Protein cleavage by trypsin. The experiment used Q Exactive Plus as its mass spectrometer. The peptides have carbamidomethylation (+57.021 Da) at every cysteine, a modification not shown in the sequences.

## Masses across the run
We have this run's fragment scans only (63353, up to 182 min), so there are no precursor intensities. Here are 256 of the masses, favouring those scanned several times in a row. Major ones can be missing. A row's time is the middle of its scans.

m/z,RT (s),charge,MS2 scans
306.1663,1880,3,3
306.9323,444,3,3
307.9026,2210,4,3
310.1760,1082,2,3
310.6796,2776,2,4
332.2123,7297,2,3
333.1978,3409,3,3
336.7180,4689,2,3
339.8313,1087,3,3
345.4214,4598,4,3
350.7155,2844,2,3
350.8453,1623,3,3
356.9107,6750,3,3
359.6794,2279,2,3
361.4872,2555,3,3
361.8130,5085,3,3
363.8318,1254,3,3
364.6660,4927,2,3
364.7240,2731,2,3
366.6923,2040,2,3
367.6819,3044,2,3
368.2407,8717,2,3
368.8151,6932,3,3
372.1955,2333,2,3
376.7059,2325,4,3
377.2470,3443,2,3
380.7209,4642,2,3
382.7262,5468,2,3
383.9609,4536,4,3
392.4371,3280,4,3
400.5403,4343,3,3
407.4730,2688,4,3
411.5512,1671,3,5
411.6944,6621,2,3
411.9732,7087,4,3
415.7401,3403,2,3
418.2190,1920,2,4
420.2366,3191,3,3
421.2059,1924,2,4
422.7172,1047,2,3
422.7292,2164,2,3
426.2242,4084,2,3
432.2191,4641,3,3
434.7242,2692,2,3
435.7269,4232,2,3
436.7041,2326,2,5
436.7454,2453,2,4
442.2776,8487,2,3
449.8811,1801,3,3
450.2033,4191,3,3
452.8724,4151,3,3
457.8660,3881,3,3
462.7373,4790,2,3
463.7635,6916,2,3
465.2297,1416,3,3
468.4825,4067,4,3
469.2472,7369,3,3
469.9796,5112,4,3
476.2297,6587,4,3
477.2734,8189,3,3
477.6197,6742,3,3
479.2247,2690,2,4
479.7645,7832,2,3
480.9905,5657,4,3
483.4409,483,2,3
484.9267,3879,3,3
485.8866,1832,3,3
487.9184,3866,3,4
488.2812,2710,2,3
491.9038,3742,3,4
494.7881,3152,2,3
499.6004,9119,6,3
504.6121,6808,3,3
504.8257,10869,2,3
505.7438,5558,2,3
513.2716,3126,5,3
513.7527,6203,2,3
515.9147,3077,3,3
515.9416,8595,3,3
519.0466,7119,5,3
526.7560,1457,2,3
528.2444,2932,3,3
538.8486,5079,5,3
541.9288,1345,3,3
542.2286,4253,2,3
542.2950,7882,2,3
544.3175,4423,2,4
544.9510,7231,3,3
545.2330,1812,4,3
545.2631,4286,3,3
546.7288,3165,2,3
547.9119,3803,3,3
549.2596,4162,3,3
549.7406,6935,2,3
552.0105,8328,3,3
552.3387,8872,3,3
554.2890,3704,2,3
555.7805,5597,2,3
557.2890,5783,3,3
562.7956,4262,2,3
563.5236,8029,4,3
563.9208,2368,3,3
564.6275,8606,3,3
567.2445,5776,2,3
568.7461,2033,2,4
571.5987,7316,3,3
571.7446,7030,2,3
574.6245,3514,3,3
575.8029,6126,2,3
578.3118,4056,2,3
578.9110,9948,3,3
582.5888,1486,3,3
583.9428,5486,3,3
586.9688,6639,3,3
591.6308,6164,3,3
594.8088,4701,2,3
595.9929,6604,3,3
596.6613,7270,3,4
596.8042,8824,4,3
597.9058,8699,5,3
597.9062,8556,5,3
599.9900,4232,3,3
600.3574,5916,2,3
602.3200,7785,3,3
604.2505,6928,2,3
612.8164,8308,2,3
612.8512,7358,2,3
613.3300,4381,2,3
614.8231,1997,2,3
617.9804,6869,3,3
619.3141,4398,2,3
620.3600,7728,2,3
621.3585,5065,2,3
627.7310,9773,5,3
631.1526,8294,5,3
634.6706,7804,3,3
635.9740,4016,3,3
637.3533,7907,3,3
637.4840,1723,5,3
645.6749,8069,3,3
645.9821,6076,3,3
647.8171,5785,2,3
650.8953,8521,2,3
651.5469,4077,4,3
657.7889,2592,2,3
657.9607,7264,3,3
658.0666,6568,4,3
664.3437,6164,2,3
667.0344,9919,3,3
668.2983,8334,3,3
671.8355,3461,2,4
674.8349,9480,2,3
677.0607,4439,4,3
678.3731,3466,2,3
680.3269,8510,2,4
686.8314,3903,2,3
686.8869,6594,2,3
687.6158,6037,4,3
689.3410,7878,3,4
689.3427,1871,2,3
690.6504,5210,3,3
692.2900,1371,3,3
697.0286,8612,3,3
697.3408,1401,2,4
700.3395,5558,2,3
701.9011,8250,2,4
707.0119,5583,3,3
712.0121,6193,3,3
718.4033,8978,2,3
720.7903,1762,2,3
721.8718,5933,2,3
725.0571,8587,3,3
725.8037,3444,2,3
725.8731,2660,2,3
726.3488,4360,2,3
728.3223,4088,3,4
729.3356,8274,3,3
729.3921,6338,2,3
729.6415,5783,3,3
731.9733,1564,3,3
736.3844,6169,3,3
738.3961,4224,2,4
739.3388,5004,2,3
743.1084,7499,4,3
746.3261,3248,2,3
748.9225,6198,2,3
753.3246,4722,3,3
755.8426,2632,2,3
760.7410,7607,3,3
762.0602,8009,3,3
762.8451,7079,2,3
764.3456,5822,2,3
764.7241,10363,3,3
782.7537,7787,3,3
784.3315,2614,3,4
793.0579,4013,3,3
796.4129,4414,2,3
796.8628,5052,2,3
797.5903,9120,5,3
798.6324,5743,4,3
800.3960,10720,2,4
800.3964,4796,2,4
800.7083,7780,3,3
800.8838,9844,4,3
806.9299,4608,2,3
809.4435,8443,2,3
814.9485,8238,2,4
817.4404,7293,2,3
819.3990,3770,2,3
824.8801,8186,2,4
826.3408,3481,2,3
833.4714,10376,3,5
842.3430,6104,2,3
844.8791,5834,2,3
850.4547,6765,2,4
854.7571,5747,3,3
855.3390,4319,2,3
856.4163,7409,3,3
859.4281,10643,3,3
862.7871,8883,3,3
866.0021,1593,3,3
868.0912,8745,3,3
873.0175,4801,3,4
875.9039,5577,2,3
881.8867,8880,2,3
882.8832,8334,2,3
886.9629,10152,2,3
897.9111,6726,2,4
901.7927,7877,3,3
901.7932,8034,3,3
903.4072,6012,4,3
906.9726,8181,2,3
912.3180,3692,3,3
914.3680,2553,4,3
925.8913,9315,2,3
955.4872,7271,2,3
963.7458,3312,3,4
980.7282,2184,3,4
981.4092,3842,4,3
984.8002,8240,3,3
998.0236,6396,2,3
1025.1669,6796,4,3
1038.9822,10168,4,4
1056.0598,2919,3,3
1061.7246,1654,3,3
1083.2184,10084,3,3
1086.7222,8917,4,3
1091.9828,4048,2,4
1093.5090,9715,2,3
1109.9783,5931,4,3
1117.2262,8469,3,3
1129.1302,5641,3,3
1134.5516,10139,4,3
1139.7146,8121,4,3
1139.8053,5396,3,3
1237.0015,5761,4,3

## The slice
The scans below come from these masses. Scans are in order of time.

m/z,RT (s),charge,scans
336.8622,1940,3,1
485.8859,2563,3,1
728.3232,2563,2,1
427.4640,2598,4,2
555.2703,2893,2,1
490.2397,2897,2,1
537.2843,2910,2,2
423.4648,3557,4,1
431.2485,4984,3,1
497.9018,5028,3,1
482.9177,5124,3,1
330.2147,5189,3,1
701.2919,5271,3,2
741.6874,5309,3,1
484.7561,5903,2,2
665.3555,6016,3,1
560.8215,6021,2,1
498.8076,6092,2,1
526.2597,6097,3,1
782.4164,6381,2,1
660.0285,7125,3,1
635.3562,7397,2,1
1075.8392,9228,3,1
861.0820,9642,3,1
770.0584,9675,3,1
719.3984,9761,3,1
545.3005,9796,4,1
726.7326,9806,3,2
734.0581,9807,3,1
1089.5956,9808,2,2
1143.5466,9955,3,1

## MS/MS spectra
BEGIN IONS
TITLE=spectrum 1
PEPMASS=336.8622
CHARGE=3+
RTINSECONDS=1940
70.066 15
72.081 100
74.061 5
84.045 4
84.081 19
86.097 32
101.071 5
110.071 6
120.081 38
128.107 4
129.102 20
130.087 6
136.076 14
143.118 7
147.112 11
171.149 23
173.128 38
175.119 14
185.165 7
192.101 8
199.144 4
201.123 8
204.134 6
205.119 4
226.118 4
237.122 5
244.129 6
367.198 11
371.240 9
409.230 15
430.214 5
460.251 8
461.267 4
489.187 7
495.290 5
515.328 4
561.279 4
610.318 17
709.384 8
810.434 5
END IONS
Peak identities:
  72.081 V immonium
  74.061 y1 2+
  84.081 K-NH3 immonium
  129.102 y1-H2O
  130.087 y1-NH3
  136.076 Y immonium
  147.112 y1
  171.149 a2
  173.128 internal-VT-CO
  199.144 b2
  201.123 internal-VT
  204.134 y2
  244.129 internal-DK
  367.198 y3
  495.290 y4
  610.318 y5
  709.384 y6
  810.434 y7
Match: VVTVDKYGK
Estimated confidence: 0.99

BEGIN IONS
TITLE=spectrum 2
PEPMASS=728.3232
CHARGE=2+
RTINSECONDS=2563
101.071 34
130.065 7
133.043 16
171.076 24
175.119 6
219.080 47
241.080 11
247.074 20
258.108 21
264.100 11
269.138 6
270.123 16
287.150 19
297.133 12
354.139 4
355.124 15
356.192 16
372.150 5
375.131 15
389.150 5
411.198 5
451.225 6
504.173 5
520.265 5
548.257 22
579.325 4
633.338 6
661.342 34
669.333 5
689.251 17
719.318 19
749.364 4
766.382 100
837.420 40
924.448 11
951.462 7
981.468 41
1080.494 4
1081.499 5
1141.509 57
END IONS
Peak identities:
  101.071 a1
  133.043 C(cam) immonium
  175.119 y1
  287.150 a2
  297.133 b2-H2O
  451.225 y3
  579.325 y4
  719.318 prec-H2O 2+
  837.420 y7
  924.448 y8
  981.468 y9
  1141.509 y10
Match: QWCGSGSNKFER
Estimated confidence: 0.99

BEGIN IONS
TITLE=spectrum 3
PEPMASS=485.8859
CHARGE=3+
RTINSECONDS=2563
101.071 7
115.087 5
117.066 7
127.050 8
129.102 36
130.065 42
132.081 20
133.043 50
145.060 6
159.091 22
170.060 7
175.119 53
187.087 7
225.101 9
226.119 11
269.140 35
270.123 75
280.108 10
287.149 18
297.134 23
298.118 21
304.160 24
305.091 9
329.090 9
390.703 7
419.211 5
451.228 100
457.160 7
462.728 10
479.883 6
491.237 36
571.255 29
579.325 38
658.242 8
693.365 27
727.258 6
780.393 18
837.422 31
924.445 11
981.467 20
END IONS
Same neutral mass as scan 2, in a different charge state and at about the same time. Shared peaks include that scan's y1, y3, y4, y7, y8 and y9.
Peak identities:
  101.071 a1
  117.066 internal-GS-CO
  127.050 internal-GS-H2O
  133.043 C(cam) immonium
  145.060 internal-GS
  159.091 W immonium
  175.119 y1
  226.119 y3 2+
  287.149 a2
  297.134 b2-H2O
  298.118 b2-NH3
  304.160 y2
  305.091 internal-CGS
  390.703 y6 2+
  419.211 y7 2+
  451.228 y3
  457.160 b3-H2O
  462.728 y8 2+
  479.883 prec-H2O 3+
  491.237 y9 2+
  571.255 y10 2+
  579.325 y4
  658.242 b6-H2O
  693.365 y5
  780.393 y6
  837.422 y7
  924.445 y8
  981.467 y9
Match: QWCGSGSNKFER
Estimated confidence: 0.99

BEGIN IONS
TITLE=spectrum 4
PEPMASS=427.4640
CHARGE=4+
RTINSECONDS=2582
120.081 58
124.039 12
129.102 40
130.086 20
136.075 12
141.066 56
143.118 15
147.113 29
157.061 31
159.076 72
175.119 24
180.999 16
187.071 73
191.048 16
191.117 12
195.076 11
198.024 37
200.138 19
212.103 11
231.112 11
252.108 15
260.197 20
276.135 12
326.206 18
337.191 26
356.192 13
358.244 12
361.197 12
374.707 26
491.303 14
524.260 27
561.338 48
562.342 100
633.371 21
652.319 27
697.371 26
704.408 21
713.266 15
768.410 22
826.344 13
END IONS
Peak identities:
  120.081 F immonium
  129.102 y1-H2O
  130.086 y1-NH3
  147.113 y1
  200.138 a2
  358.244 y3-CH4SO
  633.371 y5-CH4SO
  697.371 y5
  704.408 y6-CH4SO
  768.410 y6
  826.344 b7
Match: LNHQM[Oxidation]EGLAFQM[Oxidation]KK
Estimated confidence: 0.90

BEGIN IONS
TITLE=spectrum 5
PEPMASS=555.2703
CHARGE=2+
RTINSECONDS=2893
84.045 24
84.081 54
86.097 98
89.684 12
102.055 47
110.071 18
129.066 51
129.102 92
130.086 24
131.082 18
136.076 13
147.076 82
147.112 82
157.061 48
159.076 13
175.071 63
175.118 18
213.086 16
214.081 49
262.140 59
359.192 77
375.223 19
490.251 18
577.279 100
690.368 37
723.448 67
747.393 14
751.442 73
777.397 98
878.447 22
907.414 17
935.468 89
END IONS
Peak identities:
  84.081 K-NH3 immonium
  86.097 L/I immonium
  129.102 y1-H2O
  130.086 y1-NH3
  131.082 internal-GT-CO
  147.076 a2
  147.112 y1
  157.061 b2-H2O
  159.076 internal-GT
  175.071 b2
  214.081 b3-H2O
  262.140 y2
  359.192 internal-GTSI
  375.223 y3
  490.251 y4
  577.279 y5
  690.368 y6
  777.397 y7
  878.447 y8
  935.468 y9
Match: SSGTSISDLDK
Estimated confidence: 0.99

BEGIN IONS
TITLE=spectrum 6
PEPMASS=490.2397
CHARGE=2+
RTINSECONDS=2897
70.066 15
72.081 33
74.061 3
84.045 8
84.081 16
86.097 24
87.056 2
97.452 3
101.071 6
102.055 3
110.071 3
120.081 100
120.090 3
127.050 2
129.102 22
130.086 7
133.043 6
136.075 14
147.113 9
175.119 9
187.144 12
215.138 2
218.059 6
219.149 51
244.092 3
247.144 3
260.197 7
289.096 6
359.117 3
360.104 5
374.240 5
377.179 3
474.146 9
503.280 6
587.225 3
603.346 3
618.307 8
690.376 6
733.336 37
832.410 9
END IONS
Peak identities:
  72.081 V immonium
  84.045 E-H2O immonium
  84.081 K-NH3 immonium
  86.097 L/I immonium
  87.056 N immonium
  102.055 E immonium
  120.081 F immonium
  129.102 y1-H2O
  130.086 y1-NH3
  147.113 y1
  219.149 a2
  244.092 internal-EN
  247.144 b2
  260.197 y2
  359.117 internal-DEN
  360.104 internal-DDE
  374.240 y3
  474.146 internal-DDEN
  503.280 y4
  618.307 y5
  733.336 y6
  832.410 y7
Match: FVDDENLK
Estimated confidence: 0.99

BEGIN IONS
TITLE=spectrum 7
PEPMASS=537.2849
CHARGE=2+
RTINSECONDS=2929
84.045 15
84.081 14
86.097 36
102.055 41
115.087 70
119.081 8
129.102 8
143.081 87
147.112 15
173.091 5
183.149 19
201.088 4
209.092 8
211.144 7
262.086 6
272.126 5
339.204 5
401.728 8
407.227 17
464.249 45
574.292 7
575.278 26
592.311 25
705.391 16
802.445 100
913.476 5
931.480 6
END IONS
Peak identities:
  84.045 E-H2O immonium
  84.081 K-NH3 immonium
  86.097 L/I immonium
  102.055 E immonium
  115.087 a2
  129.102 y1-H2O
  143.081 b2
  147.112 y1
  173.091 internal-AE-CO
  183.149 internal-PI-CO
  201.088 internal-AE
  211.144 internal-PI
  272.126 b3
  339.204 internal-PIQ
  401.728 y7 2+
  407.227 y3
  464.249 y4
  575.278 y5-NH3
  592.311 y5
  705.391 y6
  802.445 y7
  913.476 y8-H2O
  931.480 y8
Match: AAEPIQGPYK
Estimated confidence: 0.99

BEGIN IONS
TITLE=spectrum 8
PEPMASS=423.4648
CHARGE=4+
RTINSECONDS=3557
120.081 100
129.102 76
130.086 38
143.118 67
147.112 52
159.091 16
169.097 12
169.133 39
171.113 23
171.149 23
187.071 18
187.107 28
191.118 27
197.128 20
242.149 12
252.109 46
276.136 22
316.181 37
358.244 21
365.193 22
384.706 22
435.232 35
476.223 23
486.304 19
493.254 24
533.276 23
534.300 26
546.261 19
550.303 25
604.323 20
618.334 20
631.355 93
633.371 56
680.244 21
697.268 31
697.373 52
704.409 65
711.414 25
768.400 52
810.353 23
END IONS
Compared with scan 4, this peptide measures about 16.00 Da lighter. Shared peaks include scan 4's y1, y5 and y6. Moved by the same mass: that scan's b7 to 810.353.
Peak identities:
  120.081 F immonium
  129.102 y1-H2O
  130.086 y1-NH3
  147.112 y1
  242.149 internal-GLA
  358.244 y3-CH4SO
  365.193 b3
  384.706 y6 2+
  476.223 b4-NH3
  486.304 y4-CH4SO
  493.254 b4
  533.276 y4-NH3
  550.303 y4
  633.371 y5-CH4SO
  697.373 y5
  704.409 y6-CH4SO
  768.400 y6
  810.353 b7
Match: LNHQMEGLAFQM[Oxidation]KK
Estimated confidence: 0.99

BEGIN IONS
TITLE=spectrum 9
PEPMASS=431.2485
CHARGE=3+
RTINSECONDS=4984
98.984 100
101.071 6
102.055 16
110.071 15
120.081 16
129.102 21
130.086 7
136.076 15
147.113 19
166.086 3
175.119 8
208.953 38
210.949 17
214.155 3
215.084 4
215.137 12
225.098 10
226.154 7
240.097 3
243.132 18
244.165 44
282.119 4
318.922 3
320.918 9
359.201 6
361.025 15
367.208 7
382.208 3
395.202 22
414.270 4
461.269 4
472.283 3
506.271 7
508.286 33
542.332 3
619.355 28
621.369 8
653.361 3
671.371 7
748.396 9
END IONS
Peak identities:
  101.071 Q immonium
  102.055 E immonium
  110.071 H immonium
  129.102 y1-H2O
  130.086 y1-NH3
  147.113 y1
  225.098 b2
  226.154 y2-H2O
  244.165 y2
  282.119 b3
  367.208 a4
  395.202 b4
  414.270 y4
  508.286 b5
  542.332 y5
  621.369 b6
  653.361 y6-H2O
  671.371 y6
Match: SHGLLIEQGIPK
Estimated confidence: 0.99

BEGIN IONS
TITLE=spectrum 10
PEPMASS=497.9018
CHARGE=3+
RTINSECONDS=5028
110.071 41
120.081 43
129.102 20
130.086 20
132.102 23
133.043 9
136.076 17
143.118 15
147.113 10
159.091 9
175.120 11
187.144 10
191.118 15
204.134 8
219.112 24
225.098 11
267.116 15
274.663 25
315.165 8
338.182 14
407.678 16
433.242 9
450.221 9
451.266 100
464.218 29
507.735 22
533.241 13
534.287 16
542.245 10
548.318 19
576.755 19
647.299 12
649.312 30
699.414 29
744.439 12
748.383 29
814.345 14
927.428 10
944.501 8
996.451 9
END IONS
Peak identities:
  110.071 H immonium
  120.081 F immonium
  132.102 y1
  133.043 C(cam) immonium
  407.678 b6 2+
  464.218 b7 2+
  507.735 b8 2+
  814.345 b6
  927.428 b7
  996.451 b8-H2O
Match: HFRDEELSCSVL
Estimated confidence: 0.80

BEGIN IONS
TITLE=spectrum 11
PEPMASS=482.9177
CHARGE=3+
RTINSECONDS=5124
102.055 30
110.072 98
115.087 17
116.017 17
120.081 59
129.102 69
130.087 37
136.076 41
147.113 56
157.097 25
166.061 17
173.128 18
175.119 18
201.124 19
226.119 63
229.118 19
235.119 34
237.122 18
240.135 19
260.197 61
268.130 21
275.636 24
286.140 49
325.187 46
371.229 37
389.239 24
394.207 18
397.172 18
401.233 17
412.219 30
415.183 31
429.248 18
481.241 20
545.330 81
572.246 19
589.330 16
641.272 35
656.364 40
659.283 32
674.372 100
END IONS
Peak identities: no ion series assigned
Match: none found

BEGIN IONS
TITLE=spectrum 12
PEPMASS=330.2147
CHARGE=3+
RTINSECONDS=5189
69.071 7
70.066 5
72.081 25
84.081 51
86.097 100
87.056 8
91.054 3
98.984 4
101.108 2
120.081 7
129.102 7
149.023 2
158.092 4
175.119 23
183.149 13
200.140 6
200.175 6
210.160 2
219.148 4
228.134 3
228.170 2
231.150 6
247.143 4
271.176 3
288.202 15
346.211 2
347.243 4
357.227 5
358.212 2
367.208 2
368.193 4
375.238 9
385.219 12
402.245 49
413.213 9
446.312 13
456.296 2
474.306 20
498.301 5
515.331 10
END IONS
Peak identities:
  72.081 V immonium
  84.081 K-NH3 immonium
  86.097 L/I immonium
  87.056 N immonium
  101.108 a1
  120.081 F immonium
  158.092 y1-NH3
  175.119 y1
  200.140 internal-IN-CO
  200.175 a2
  210.160 b2-H2O
  219.148 internal-VF-CO
  228.134 internal-IN
  228.170 b2
  247.143 internal-VF
  271.176 y2-NH3
  288.202 y2
  346.211 internal-VFV
  347.243 a3
  357.227 b3-H2O
  358.212 b3-NH3
  375.238 b3
  385.219 y3-NH3
  402.245 y3
  446.312 a4
  456.296 b4-H2O
  474.306 b4
  498.301 y4-NH3
  515.331 y4
Match: KVFVINLR
Estimated confidence: 0.99

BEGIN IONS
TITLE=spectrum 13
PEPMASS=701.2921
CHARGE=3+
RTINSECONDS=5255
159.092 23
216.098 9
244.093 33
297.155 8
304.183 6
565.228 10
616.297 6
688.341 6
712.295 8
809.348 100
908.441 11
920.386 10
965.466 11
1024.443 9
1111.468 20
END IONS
Peak identities:
  159.092 W immonium
  216.098 a3
  244.093 b3
  565.228 y4
  712.295 y5
  809.348 y6
  920.386 y7-NH3
  1024.443 y8
  1111.468 y9
Match: GDAVCTGSGWSSQPFCEEK
Estimated confidence: 0.90

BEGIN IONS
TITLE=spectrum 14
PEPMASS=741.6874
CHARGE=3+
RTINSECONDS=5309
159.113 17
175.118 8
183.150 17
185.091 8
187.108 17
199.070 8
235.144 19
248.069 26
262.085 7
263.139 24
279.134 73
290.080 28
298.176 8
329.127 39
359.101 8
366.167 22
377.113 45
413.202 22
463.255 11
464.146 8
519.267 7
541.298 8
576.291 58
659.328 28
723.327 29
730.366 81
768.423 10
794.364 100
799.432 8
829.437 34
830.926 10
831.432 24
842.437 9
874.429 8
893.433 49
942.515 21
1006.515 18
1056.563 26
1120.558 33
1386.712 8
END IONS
Peak identities:
  159.113 a2
  175.118 y1
  185.091 internal-SP
  187.108 b2
  248.069 internal-SC
  262.085 internal-CE-CO
  290.080 internal-CE
  298.176 internal-SPL
  329.127 b3-H2O
  359.101 internal-SCE-H2O
  377.113 internal-SCE
  413.202 internal-PLSD
  464.146 internal-SCES
  519.267 y4
  541.298 internal-PLSDK
  576.291 y5
  659.328 y6-CH4SO
  723.327 y6
  730.366 y7-CH4SO
  794.364 y7
  829.437 y8-CH4SO
  830.926 y15 2+
  893.433 y8
  942.515 y9-CH4SO
  1006.515 y9
  1056.563 y10-CH4SO
  1120.558 y10
  1386.712 y13-CH4SO
Match: VSCESPLSDKNLVAM[Oxidation]GCLAR
Estimated confidence: 0.99

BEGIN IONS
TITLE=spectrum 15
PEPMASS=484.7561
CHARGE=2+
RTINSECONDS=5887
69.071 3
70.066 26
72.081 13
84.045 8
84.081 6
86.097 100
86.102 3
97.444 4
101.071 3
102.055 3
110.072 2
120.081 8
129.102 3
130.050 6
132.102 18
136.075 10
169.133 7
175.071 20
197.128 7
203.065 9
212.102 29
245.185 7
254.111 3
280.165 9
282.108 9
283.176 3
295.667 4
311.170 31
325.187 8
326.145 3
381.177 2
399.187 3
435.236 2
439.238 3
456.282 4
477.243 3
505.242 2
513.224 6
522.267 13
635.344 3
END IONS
Peak identities:
  70.066 P immonium
  72.081 V immonium
  86.097 L/I immonium
  132.102 y1
  169.133 internal-PV-CO
  175.071 a2
  197.128 internal-PV
  203.065 b2
  212.102 internal-NP
  245.185 y2
  282.108 b3-H2O
  311.170 internal-PVN
  325.187 internal-PNI
  326.145 internal-NPN
  381.177 b4-H2O
  399.187 b4
  456.282 y4
  513.224 b5
  522.267 internal-PVNPN
Match: DSPVNPNIL
Estimated confidence: 0.98

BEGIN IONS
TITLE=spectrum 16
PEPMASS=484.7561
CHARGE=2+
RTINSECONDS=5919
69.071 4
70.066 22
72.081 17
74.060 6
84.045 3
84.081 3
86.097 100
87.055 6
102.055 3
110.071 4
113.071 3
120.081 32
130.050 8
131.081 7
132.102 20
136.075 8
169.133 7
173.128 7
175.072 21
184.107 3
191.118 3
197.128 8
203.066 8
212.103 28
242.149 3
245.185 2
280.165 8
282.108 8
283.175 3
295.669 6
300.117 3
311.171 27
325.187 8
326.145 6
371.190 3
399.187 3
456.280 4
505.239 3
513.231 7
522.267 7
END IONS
Same precursor as scan 15. Shared peaks include that scan's b2, b4, b5, y1, y2 and y4.
Peak identities:
  70.066 P immonium
  72.081 V immonium
  86.097 L/I immonium
  87.055 N immonium
  132.102 y1
  169.133 internal-PV-CO
  175.072 a2
  184.107 internal-NP-CO
  197.128 internal-PV
  203.066 b2
  212.103 internal-NP
  245.185 y2
  282.108 b3-H2O
  300.117 b3
  311.171 internal-PVN
  325.187 internal-PNI
  326.145 internal-NPN
  371.190 a4
  399.187 b4
  456.280 y4
  513.231 b5
  522.267 internal-PVNPN
Match: DSPVNPNIL
Estimated confidence: 0.99

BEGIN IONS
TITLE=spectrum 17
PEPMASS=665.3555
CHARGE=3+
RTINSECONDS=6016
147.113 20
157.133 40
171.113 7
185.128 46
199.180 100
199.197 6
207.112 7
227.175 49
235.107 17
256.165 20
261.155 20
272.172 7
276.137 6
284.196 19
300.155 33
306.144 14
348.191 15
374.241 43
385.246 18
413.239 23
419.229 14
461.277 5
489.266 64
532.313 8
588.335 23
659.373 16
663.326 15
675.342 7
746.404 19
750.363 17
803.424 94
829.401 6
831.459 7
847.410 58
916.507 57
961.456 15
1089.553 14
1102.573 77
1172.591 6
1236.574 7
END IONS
Peak identities:
  147.113 y1
  157.133 a2
  185.128 b2
  256.165 b3
  261.155 y2
  306.144 internal-AAY
  348.191 internal-AYL
  374.241 y3
  419.229 b4
  461.277 internal-AYLL
  489.266 y4
  532.313 b5
  663.326 y6
  675.342 y12 2+
  750.363 y7
  829.401 y8-H2O
  847.410 y8
  961.456 y9
  1089.553 y10
  1172.591 y11-CH4SO
  1236.574 y11
Match: LAAYLLLM[Oxidation]KNPSSSDINK
Estimated confidence: 0.90

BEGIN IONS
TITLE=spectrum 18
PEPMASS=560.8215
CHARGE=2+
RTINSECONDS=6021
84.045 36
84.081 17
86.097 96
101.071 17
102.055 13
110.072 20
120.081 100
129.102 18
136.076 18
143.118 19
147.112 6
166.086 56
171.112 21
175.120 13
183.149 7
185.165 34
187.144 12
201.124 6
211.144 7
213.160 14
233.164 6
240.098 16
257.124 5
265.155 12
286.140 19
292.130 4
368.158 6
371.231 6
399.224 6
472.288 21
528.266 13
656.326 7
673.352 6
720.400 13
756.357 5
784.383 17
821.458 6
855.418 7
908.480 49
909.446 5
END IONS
Peak identities:
  86.097 L/I immonium
  120.081 F immonium
  175.120 y1
  185.165 a2
  201.124 internal-LS
  213.160 b2
  472.288 y4
  720.400 y6
  821.458 y7
  908.480 y8
Match: VLSTTFPSLR
Estimated confidence: 0.99

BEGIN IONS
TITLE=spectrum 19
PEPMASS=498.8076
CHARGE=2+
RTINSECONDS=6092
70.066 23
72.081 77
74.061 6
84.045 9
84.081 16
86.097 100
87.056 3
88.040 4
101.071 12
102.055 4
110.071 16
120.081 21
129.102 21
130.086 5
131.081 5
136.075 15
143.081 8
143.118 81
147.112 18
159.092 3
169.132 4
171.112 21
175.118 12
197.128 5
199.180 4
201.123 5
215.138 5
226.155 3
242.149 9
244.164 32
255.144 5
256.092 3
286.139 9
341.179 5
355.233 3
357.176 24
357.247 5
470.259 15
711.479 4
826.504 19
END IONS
Peak identities:
  70.066 P immonium
  72.081 V immonium
  84.045 Q-NH3 immonium
  84.081 K-NH3 immonium
  86.097 L/I immonium
  88.040 D immonium
  101.071 Q immonium
  129.102 y1-H2O
  130.086 y1-NH3
  143.118 a2
  147.112 y1
  171.112 b2
  226.155 y2-H2O
  242.149 internal-LQ
  244.164 y2
  286.139 b3
  355.233 internal-LQI
  357.176 internal-DLQ
  357.247 y3
  470.259 internal-DLQI
  711.479 y6
  826.504 y7
Match: AVDLQILPK
Estimated confidence: 0.75

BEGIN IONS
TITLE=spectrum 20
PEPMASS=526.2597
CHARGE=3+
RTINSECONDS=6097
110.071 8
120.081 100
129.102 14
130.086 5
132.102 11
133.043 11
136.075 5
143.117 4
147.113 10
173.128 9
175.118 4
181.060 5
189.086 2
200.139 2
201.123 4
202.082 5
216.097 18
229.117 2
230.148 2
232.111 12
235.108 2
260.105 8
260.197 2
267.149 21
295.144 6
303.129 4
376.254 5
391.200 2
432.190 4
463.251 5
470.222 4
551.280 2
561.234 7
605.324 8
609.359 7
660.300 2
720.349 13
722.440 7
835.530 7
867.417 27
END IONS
Peak identities:
  120.081 F immonium
  129.102 y1-H2O
  130.086 y1-NH3
  147.113 y1
  189.086 internal-TS
  202.082 internal-SN
  230.148 internal-TK
  267.149 a2
  295.144 b2
  303.129 internal-TSN
  376.254 y3
  605.324 y5
  720.349 y6
  867.417 y7
Match: FFTSNIFDNDTKK
Estimated confidence: 0.99

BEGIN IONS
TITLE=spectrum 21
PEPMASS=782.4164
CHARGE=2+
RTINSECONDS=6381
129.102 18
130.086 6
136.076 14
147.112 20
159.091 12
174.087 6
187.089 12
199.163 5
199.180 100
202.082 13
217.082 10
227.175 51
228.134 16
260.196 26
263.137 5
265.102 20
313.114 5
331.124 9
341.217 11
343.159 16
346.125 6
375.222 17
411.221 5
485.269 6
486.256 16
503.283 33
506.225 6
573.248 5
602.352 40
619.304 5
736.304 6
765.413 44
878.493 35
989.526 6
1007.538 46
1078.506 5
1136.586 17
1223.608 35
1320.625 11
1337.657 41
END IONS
Peak identities:
  129.102 y1-H2O
  130.086 y1-NH3
  136.076 Y immonium
  147.112 y1
  174.087 internal-NS-CO
  199.180 a2
  202.082 internal-NS
  217.082 internal-SE
  227.175 b2
  228.134 internal-LN
  260.196 y2
  263.137 internal-YV
  313.114 internal-NSE-H2O
  331.124 internal-NSE
  341.217 b3
  343.159 internal-VQD
  346.125 internal-SEE
  375.222 y3
  411.221 b4-NH3
  485.269 y4-H2O
  486.256 y4-NH3
  503.283 y4
  506.225 internal-YVQD
  602.352 y5
  765.413 y6
  878.493 y7
  989.526 y8-H2O
  1007.538 y8
  1136.586 y9
  1223.608 y10
  1320.625 y11-NH3
  1337.657 y11
Match: ILNSEELYVQDLK
Estimated confidence: 0.99

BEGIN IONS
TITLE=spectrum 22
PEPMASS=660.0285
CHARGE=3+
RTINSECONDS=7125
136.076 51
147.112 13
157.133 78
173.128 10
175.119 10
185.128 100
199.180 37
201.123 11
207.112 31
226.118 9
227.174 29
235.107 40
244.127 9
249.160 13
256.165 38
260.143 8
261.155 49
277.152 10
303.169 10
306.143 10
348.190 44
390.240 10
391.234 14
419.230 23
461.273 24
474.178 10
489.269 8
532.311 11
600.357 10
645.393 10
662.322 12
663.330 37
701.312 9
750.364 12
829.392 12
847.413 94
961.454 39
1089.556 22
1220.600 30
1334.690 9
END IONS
Relative to scan 17, this peptide measures about 15.98 Da lighter. Recurring here: that scan's y1, y2, y4, y6, y7, y8, y9 and y10. Shifted by that mass: that scan's y11 to 1220.600.
Peak identities:
  136.076 Y immonium
  147.112 y1
  157.133 a2
  185.128 b2
  199.180 internal-LL-CO
  207.112 internal-AY-CO
  227.174 internal-LL
  235.107 internal-AY
  244.127 y2-NH3
  249.160 internal-YL-CO
  256.165 b3
  260.143 internal-MK
  261.155 y2
  277.152 internal-YL
  306.143 internal-AAY
  348.190 internal-AYL
  390.240 internal-YLL
  391.234 a4
  419.230 b4
  461.273 internal-AYLL
  474.178 internal-PSSSD
  489.269 y4
  532.311 b5
  645.393 b6
  663.330 y6
  750.364 y7
  847.413 y8
  961.454 y9
  1089.556 y10
  1220.600 y11
Match: LAAYLLLMKNPSSSDINK
Estimated confidence: 0.99

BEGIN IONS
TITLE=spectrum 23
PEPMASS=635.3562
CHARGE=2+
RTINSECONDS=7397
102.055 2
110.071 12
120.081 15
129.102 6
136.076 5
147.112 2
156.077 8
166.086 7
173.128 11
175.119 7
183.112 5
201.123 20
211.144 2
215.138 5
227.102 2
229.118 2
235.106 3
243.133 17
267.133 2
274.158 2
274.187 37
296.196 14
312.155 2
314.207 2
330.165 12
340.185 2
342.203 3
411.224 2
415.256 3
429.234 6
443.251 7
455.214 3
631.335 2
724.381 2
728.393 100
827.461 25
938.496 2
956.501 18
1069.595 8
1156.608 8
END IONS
Peak identities:
  102.055 E immonium
  173.128 a2
  175.119 y1
  183.112 b2-H2O
  201.123 b2
  211.144 internal-PL
  215.138 internal-LE-CO
  229.118 internal-EV
  243.133 internal-LE
  274.187 y2
  296.196 b3-H2O
  312.155 internal-SLE-H2O
  314.207 b3
  330.165 internal-SLE
  340.185 internal-PLE
  342.203 internal-LEV
  415.256 a4
  429.234 internal-SLEV
  443.251 b4
  455.214 internal-PLED
  631.335 y5
  728.393 y6
  827.461 y7
  938.496 y8-H2O
  956.501 y8
  1069.595 y9
Match: LSLEVPLEDVR
Estimated confidence: 0.99

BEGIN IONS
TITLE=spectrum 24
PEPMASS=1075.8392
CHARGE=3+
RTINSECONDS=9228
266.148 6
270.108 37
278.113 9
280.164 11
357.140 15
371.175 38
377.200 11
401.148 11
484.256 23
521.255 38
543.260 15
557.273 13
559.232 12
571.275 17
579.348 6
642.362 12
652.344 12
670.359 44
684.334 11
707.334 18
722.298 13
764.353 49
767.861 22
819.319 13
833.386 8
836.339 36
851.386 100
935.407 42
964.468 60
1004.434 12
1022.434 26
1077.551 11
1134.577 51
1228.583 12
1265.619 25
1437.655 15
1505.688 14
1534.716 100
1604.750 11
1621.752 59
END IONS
Peak identities:
  266.148 b3-H2O
  270.108 internal-PGD
  278.113 internal-YN
  357.140 internal-SPGD
  371.175 internal-PIC
  377.200 y3
  401.148 internal-PGDM
  484.256 internal-PICL
  521.255 y5
  557.273 b5
  559.232 internal-PGTSSE
  642.362 a6
  652.344 b6-H2O
  670.359 b6
  707.334 y6
  764.353 y7
  767.861 y15 2+
  851.386 y8
  964.468 y9
  1077.551 y10
  1134.577 y11
  1228.583 b12
  1265.619 y12
  1437.655 y14
  1505.688 b14
  1534.716 y15
  1604.750 b15
  1621.752 y16
Match: VSPICLPGTSSEYNVSPGDMGLISGWGSTEK
Estimated confidence: 0.99

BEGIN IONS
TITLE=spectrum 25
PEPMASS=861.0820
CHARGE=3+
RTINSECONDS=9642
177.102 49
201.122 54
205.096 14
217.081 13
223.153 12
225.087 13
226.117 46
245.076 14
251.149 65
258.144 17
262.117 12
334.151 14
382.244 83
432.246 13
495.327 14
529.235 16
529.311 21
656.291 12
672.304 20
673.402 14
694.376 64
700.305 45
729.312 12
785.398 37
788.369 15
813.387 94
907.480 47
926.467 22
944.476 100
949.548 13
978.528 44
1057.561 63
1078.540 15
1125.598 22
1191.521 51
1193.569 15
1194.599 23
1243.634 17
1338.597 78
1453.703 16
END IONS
Peak identities:
  177.102 a2
  205.096 b2
  258.144 internal-GSL
  262.117 b3
  382.244 y3
  495.327 y4
  529.235 internal-DYLH
  926.467 y8-H2O
  944.476 y8
  1057.561 y9
  1191.521 b12
  1243.634 y10
  1338.597 b13
Match: GFGSLNDKGEGEFWLGNDYLHLL
Estimated confidence: 0.90

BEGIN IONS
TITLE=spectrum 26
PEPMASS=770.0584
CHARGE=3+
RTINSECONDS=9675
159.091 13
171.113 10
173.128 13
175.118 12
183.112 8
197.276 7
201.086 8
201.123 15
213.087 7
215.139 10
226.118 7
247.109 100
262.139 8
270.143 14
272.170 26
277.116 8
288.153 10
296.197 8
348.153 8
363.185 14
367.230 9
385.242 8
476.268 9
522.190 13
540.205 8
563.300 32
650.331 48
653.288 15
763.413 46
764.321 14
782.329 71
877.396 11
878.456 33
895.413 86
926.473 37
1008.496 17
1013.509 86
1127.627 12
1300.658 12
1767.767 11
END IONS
Peak identities:
  173.128 internal-LS-CO
  183.112 internal-LS-H2O
  201.123 internal-LS
  215.139 internal-IT
  262.139 y2
  270.143 internal-LSS-H2O
  288.153 internal-LSS
  363.185 y3
  476.268 y4
  522.190 b5-H2O
  540.205 b5
  563.300 y5
  650.331 y6
  653.288 b6
  763.413 y7
  764.321 b7-H2O
  782.329 b7
  877.396 b8-H2O
  895.413 b8
  926.473 y8
  1008.496 b9
  1013.509 y9
  1300.658 y12
Match: EHDSALELLSSLSYISSITDK
Estimated confidence: 0.99

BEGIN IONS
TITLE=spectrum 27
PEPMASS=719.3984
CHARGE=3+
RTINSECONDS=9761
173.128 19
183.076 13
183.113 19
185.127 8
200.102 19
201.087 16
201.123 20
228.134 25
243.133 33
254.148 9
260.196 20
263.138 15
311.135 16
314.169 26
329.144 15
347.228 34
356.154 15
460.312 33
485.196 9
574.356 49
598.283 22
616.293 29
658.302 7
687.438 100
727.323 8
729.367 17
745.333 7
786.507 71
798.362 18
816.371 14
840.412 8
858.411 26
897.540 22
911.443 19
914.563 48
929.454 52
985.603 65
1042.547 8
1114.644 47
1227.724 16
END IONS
Peak identities:
  173.128 a2
  183.076 internal-AE-H2O
  183.113 b2-H2O
  185.127 internal-AL
  200.102 internal-AQ
  201.087 internal-AE
  201.123 b2
  228.134 internal-QV
  243.133 internal-EL
  254.148 b3-H2O
  260.196 y2
  311.135 internal-EAQ-H2O
  314.169 internal-AEL
  329.144 internal-EAQ
  347.228 y3
  460.312 y4
  574.356 y5
  598.283 b7-H2O
  616.293 b7
  687.438 y6
  786.507 y7
  840.412 b9-H2O
  858.411 b9
  897.540 y8-NH3
  911.443 b10-H2O
  914.563 y8
  929.454 b10
  985.603 y9
  1042.547 b11
  1114.644 y10
  1227.724 y11
Match: ISASGAELEALEAQVLNLSLK
Estimated confidence: 0.98

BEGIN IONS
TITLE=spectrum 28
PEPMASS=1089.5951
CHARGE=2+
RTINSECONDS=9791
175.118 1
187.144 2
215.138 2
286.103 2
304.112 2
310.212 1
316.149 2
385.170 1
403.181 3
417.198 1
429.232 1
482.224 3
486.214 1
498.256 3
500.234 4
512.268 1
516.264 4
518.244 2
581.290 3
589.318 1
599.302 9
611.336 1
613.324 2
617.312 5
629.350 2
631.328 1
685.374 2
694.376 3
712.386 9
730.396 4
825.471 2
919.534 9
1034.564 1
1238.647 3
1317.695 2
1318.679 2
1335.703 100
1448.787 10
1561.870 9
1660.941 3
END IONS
Peak identities:
  175.118 y1
  187.144 a2
  215.138 b2
  286.103 internal-SSE-H2O
  304.112 internal-SSE
  316.149 internal-SEV
  403.181 internal-SSEV
  417.198 internal-LSSE
  429.232 internal-SEVL
  500.234 b5-H2O
  518.244 b5
  589.318 a6
  599.302 b6-H2O
  617.312 b6
  712.386 b7-H2O
  730.396 b7
  825.471 b8-H2O
  919.534 y8
  1034.564 y9
  1238.647 y11
  1317.695 y12-H2O
  1318.679 y12-NH3
  1335.703 y12
  1448.787 y13
  1561.870 y14
  1660.941 y15
Match: TLSSEVLIPGFDVNFGTILR
Estimated confidence: 0.90

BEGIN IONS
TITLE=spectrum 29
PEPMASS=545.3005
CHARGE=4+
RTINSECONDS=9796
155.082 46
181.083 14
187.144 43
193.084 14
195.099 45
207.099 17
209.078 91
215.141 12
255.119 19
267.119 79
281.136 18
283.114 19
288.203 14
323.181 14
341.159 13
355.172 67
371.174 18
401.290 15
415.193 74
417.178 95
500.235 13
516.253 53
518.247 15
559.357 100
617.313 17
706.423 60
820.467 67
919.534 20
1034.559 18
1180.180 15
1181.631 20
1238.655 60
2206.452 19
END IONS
Same neutral mass as scan 28, in a different charge state and at about the same time. Shared peaks include scan 28's b2, b5, b6, y8, y9 and y11.
Peak identities:
  187.144 a2
  215.141 b2
  288.203 y2
  401.290 y3
  417.178 internal-PGFD
  500.235 b5-H2O
  518.247 b5
  559.357 y5
  617.313 b6
  706.423 y6
  820.467 y7
  919.534 y8
  1034.559 y9
  1181.631 y10
  1238.655 y11
Match: TLSSEVLIPGFDVNFGTILR
Estimated confidence: 0.99

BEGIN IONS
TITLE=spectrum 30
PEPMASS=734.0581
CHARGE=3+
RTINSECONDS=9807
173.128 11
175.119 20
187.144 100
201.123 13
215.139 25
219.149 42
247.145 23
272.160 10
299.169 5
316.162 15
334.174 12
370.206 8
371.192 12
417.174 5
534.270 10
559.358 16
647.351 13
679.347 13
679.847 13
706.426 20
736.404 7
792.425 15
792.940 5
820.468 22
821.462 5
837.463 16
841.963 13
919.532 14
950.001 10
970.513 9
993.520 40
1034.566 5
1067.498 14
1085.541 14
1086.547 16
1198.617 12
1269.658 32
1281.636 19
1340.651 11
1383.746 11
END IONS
Against scan 28, the neutral mass is about 21.98 Da heavier. Shared peaks include that scan's b2, y1 and y8.
Peak identities:
  173.128 internal-LS-CO
  175.119 y1
  187.144 a2
  201.123 internal-LS
  215.139 b2
  272.160 internal-GTI
  371.192 b4-H2O
  559.358 y5
  679.347 y12 2+
  679.847 y12 2+ 13C
  706.426 y6
  792.425 y14 2+
  820.468 y7
  841.963 y15 2+
  919.532 y8
  950.001 y17 2+
  993.520 y18 2+
  1281.636 b12
  1340.651 y12-NH3
Match: TLSSEVLIPGFDVNFGTILR with a sodium ion in place of a proton (+21.982 Da) (unlocalised)
Estimated confidence: 0.90

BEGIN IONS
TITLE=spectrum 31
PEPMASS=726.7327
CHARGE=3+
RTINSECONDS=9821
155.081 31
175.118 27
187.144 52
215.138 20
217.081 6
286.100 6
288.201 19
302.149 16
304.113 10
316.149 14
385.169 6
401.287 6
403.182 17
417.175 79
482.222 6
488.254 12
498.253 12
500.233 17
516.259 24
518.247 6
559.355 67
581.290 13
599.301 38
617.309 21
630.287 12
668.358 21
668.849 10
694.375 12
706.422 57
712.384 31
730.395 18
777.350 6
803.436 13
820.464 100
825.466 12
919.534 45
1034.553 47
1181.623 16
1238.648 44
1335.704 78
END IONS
Same neutral mass as scan 28, at another charge. Recurring here: that scan's b5, b6, b7, y1, y8, y9, y11 and y12.
Peak identities:
  155.081 internal-PG
  175.118 y1
  187.144 a2
  215.138 b2
  217.081 internal-SE
  286.100 internal-SSE-H2O
  288.201 y2
  302.149 internal-PGF
  304.113 internal-SSE
  316.149 internal-SEV
  401.287 y3
  403.182 internal-SSEV
  417.175 internal-PGFD
  500.233 b5-H2O
  518.247 b5
  559.355 y5
  599.301 b6-H2O
  617.309 b6
  630.287 internal-PGFDVN
  668.358 y12 2+
  706.422 y6
  712.384 b7-H2O
  730.395 b7
  803.436 y7-NH3
  820.464 y7
  825.466 b8-H2O
  919.534 y8
  1034.553 y9
  1181.623 y10
  1238.648 y11
  1335.704 y12
Match: TLSSEVLIPGFDVNFGTILR
Estimated confidence: 0.99

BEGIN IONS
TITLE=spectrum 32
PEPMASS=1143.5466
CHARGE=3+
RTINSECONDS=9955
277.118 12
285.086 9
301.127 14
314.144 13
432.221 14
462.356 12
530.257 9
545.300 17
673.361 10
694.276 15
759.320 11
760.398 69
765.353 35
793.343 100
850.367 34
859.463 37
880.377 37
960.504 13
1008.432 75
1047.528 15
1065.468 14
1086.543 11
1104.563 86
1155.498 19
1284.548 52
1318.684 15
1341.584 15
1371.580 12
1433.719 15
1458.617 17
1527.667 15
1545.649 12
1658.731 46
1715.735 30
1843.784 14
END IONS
Peak identities:
  277.118 internal-FE
  301.127 internal-NW
  314.144 internal-GQQ
  694.276 b6
  759.320 y6-H2O
  765.353 a7
  793.343 b7
  880.377 b8
  1008.432 b9
  1155.498 b10
  1284.548 b11
  1371.580 b12
  1458.617 b13
  1545.649 b14
  1658.731 b15
  1715.735 b16
  1843.784 b17
Match: DSGRDYVSQFESSSLGQQLNLNLLENWDTL
Estimated confidence: 0.90

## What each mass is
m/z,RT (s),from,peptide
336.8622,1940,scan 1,VVTVDKYGK
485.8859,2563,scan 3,QWCGSGSNKFER
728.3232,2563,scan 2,QWCGSGSNKFER
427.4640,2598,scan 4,LNHQM[Oxidation]EGLAFQM[Oxidation]KK
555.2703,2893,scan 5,SSGTSISDLDK
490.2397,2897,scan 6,FVDDENLK
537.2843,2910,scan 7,AAEPIQGPYK
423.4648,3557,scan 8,LNHQMEGLAFQM[Oxidation]KK
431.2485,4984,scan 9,SHGLLIEQGIPK
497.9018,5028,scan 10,HFRDEELSCSVL (uncertain)
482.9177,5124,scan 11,unlabelled
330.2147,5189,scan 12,KVFVINLR
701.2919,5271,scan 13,GDAVCTGSGWSSQPFCEEK
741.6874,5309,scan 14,VSCESPLSDKNLVAM[Oxidation]GCLAR
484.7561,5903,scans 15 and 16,DSPVNPNIL
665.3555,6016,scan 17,LAAYLLLM[Oxidation]KNPSSSDINK
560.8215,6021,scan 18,VLSTTFPSLR
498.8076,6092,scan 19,AVDLQILPK (uncertain)
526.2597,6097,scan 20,FFTSNIFDNDTKK
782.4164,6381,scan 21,ILNSEELYVQDLK
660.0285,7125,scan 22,LAAYLLLMKNPSSSDINK
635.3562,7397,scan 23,LSLEVPLEDVR
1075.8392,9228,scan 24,VSPICLPGTSSEYNVSPGDMGLISGWGSTEK
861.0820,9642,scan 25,GFGSLNDKGEGEFWLGNDYLHLL
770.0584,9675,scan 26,EHDSALELLSSLSYISSITDK
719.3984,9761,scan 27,ISASGAELEALEAQVLNLSLK
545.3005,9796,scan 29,TLSSEVLIPGFDVNFGTILR
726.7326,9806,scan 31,TLSSEVLIPGFDVNFGTILR
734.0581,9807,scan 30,"TLSSEVLIPGFDVNFGTILR plus a sodium ion in place of a proton (+21.982 Da), site not determined"
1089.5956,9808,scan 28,TLSSEVLIPGFDVNFGTILR
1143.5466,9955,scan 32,DSGRDYVSQFESSSLGQQLNLNLLENWDTL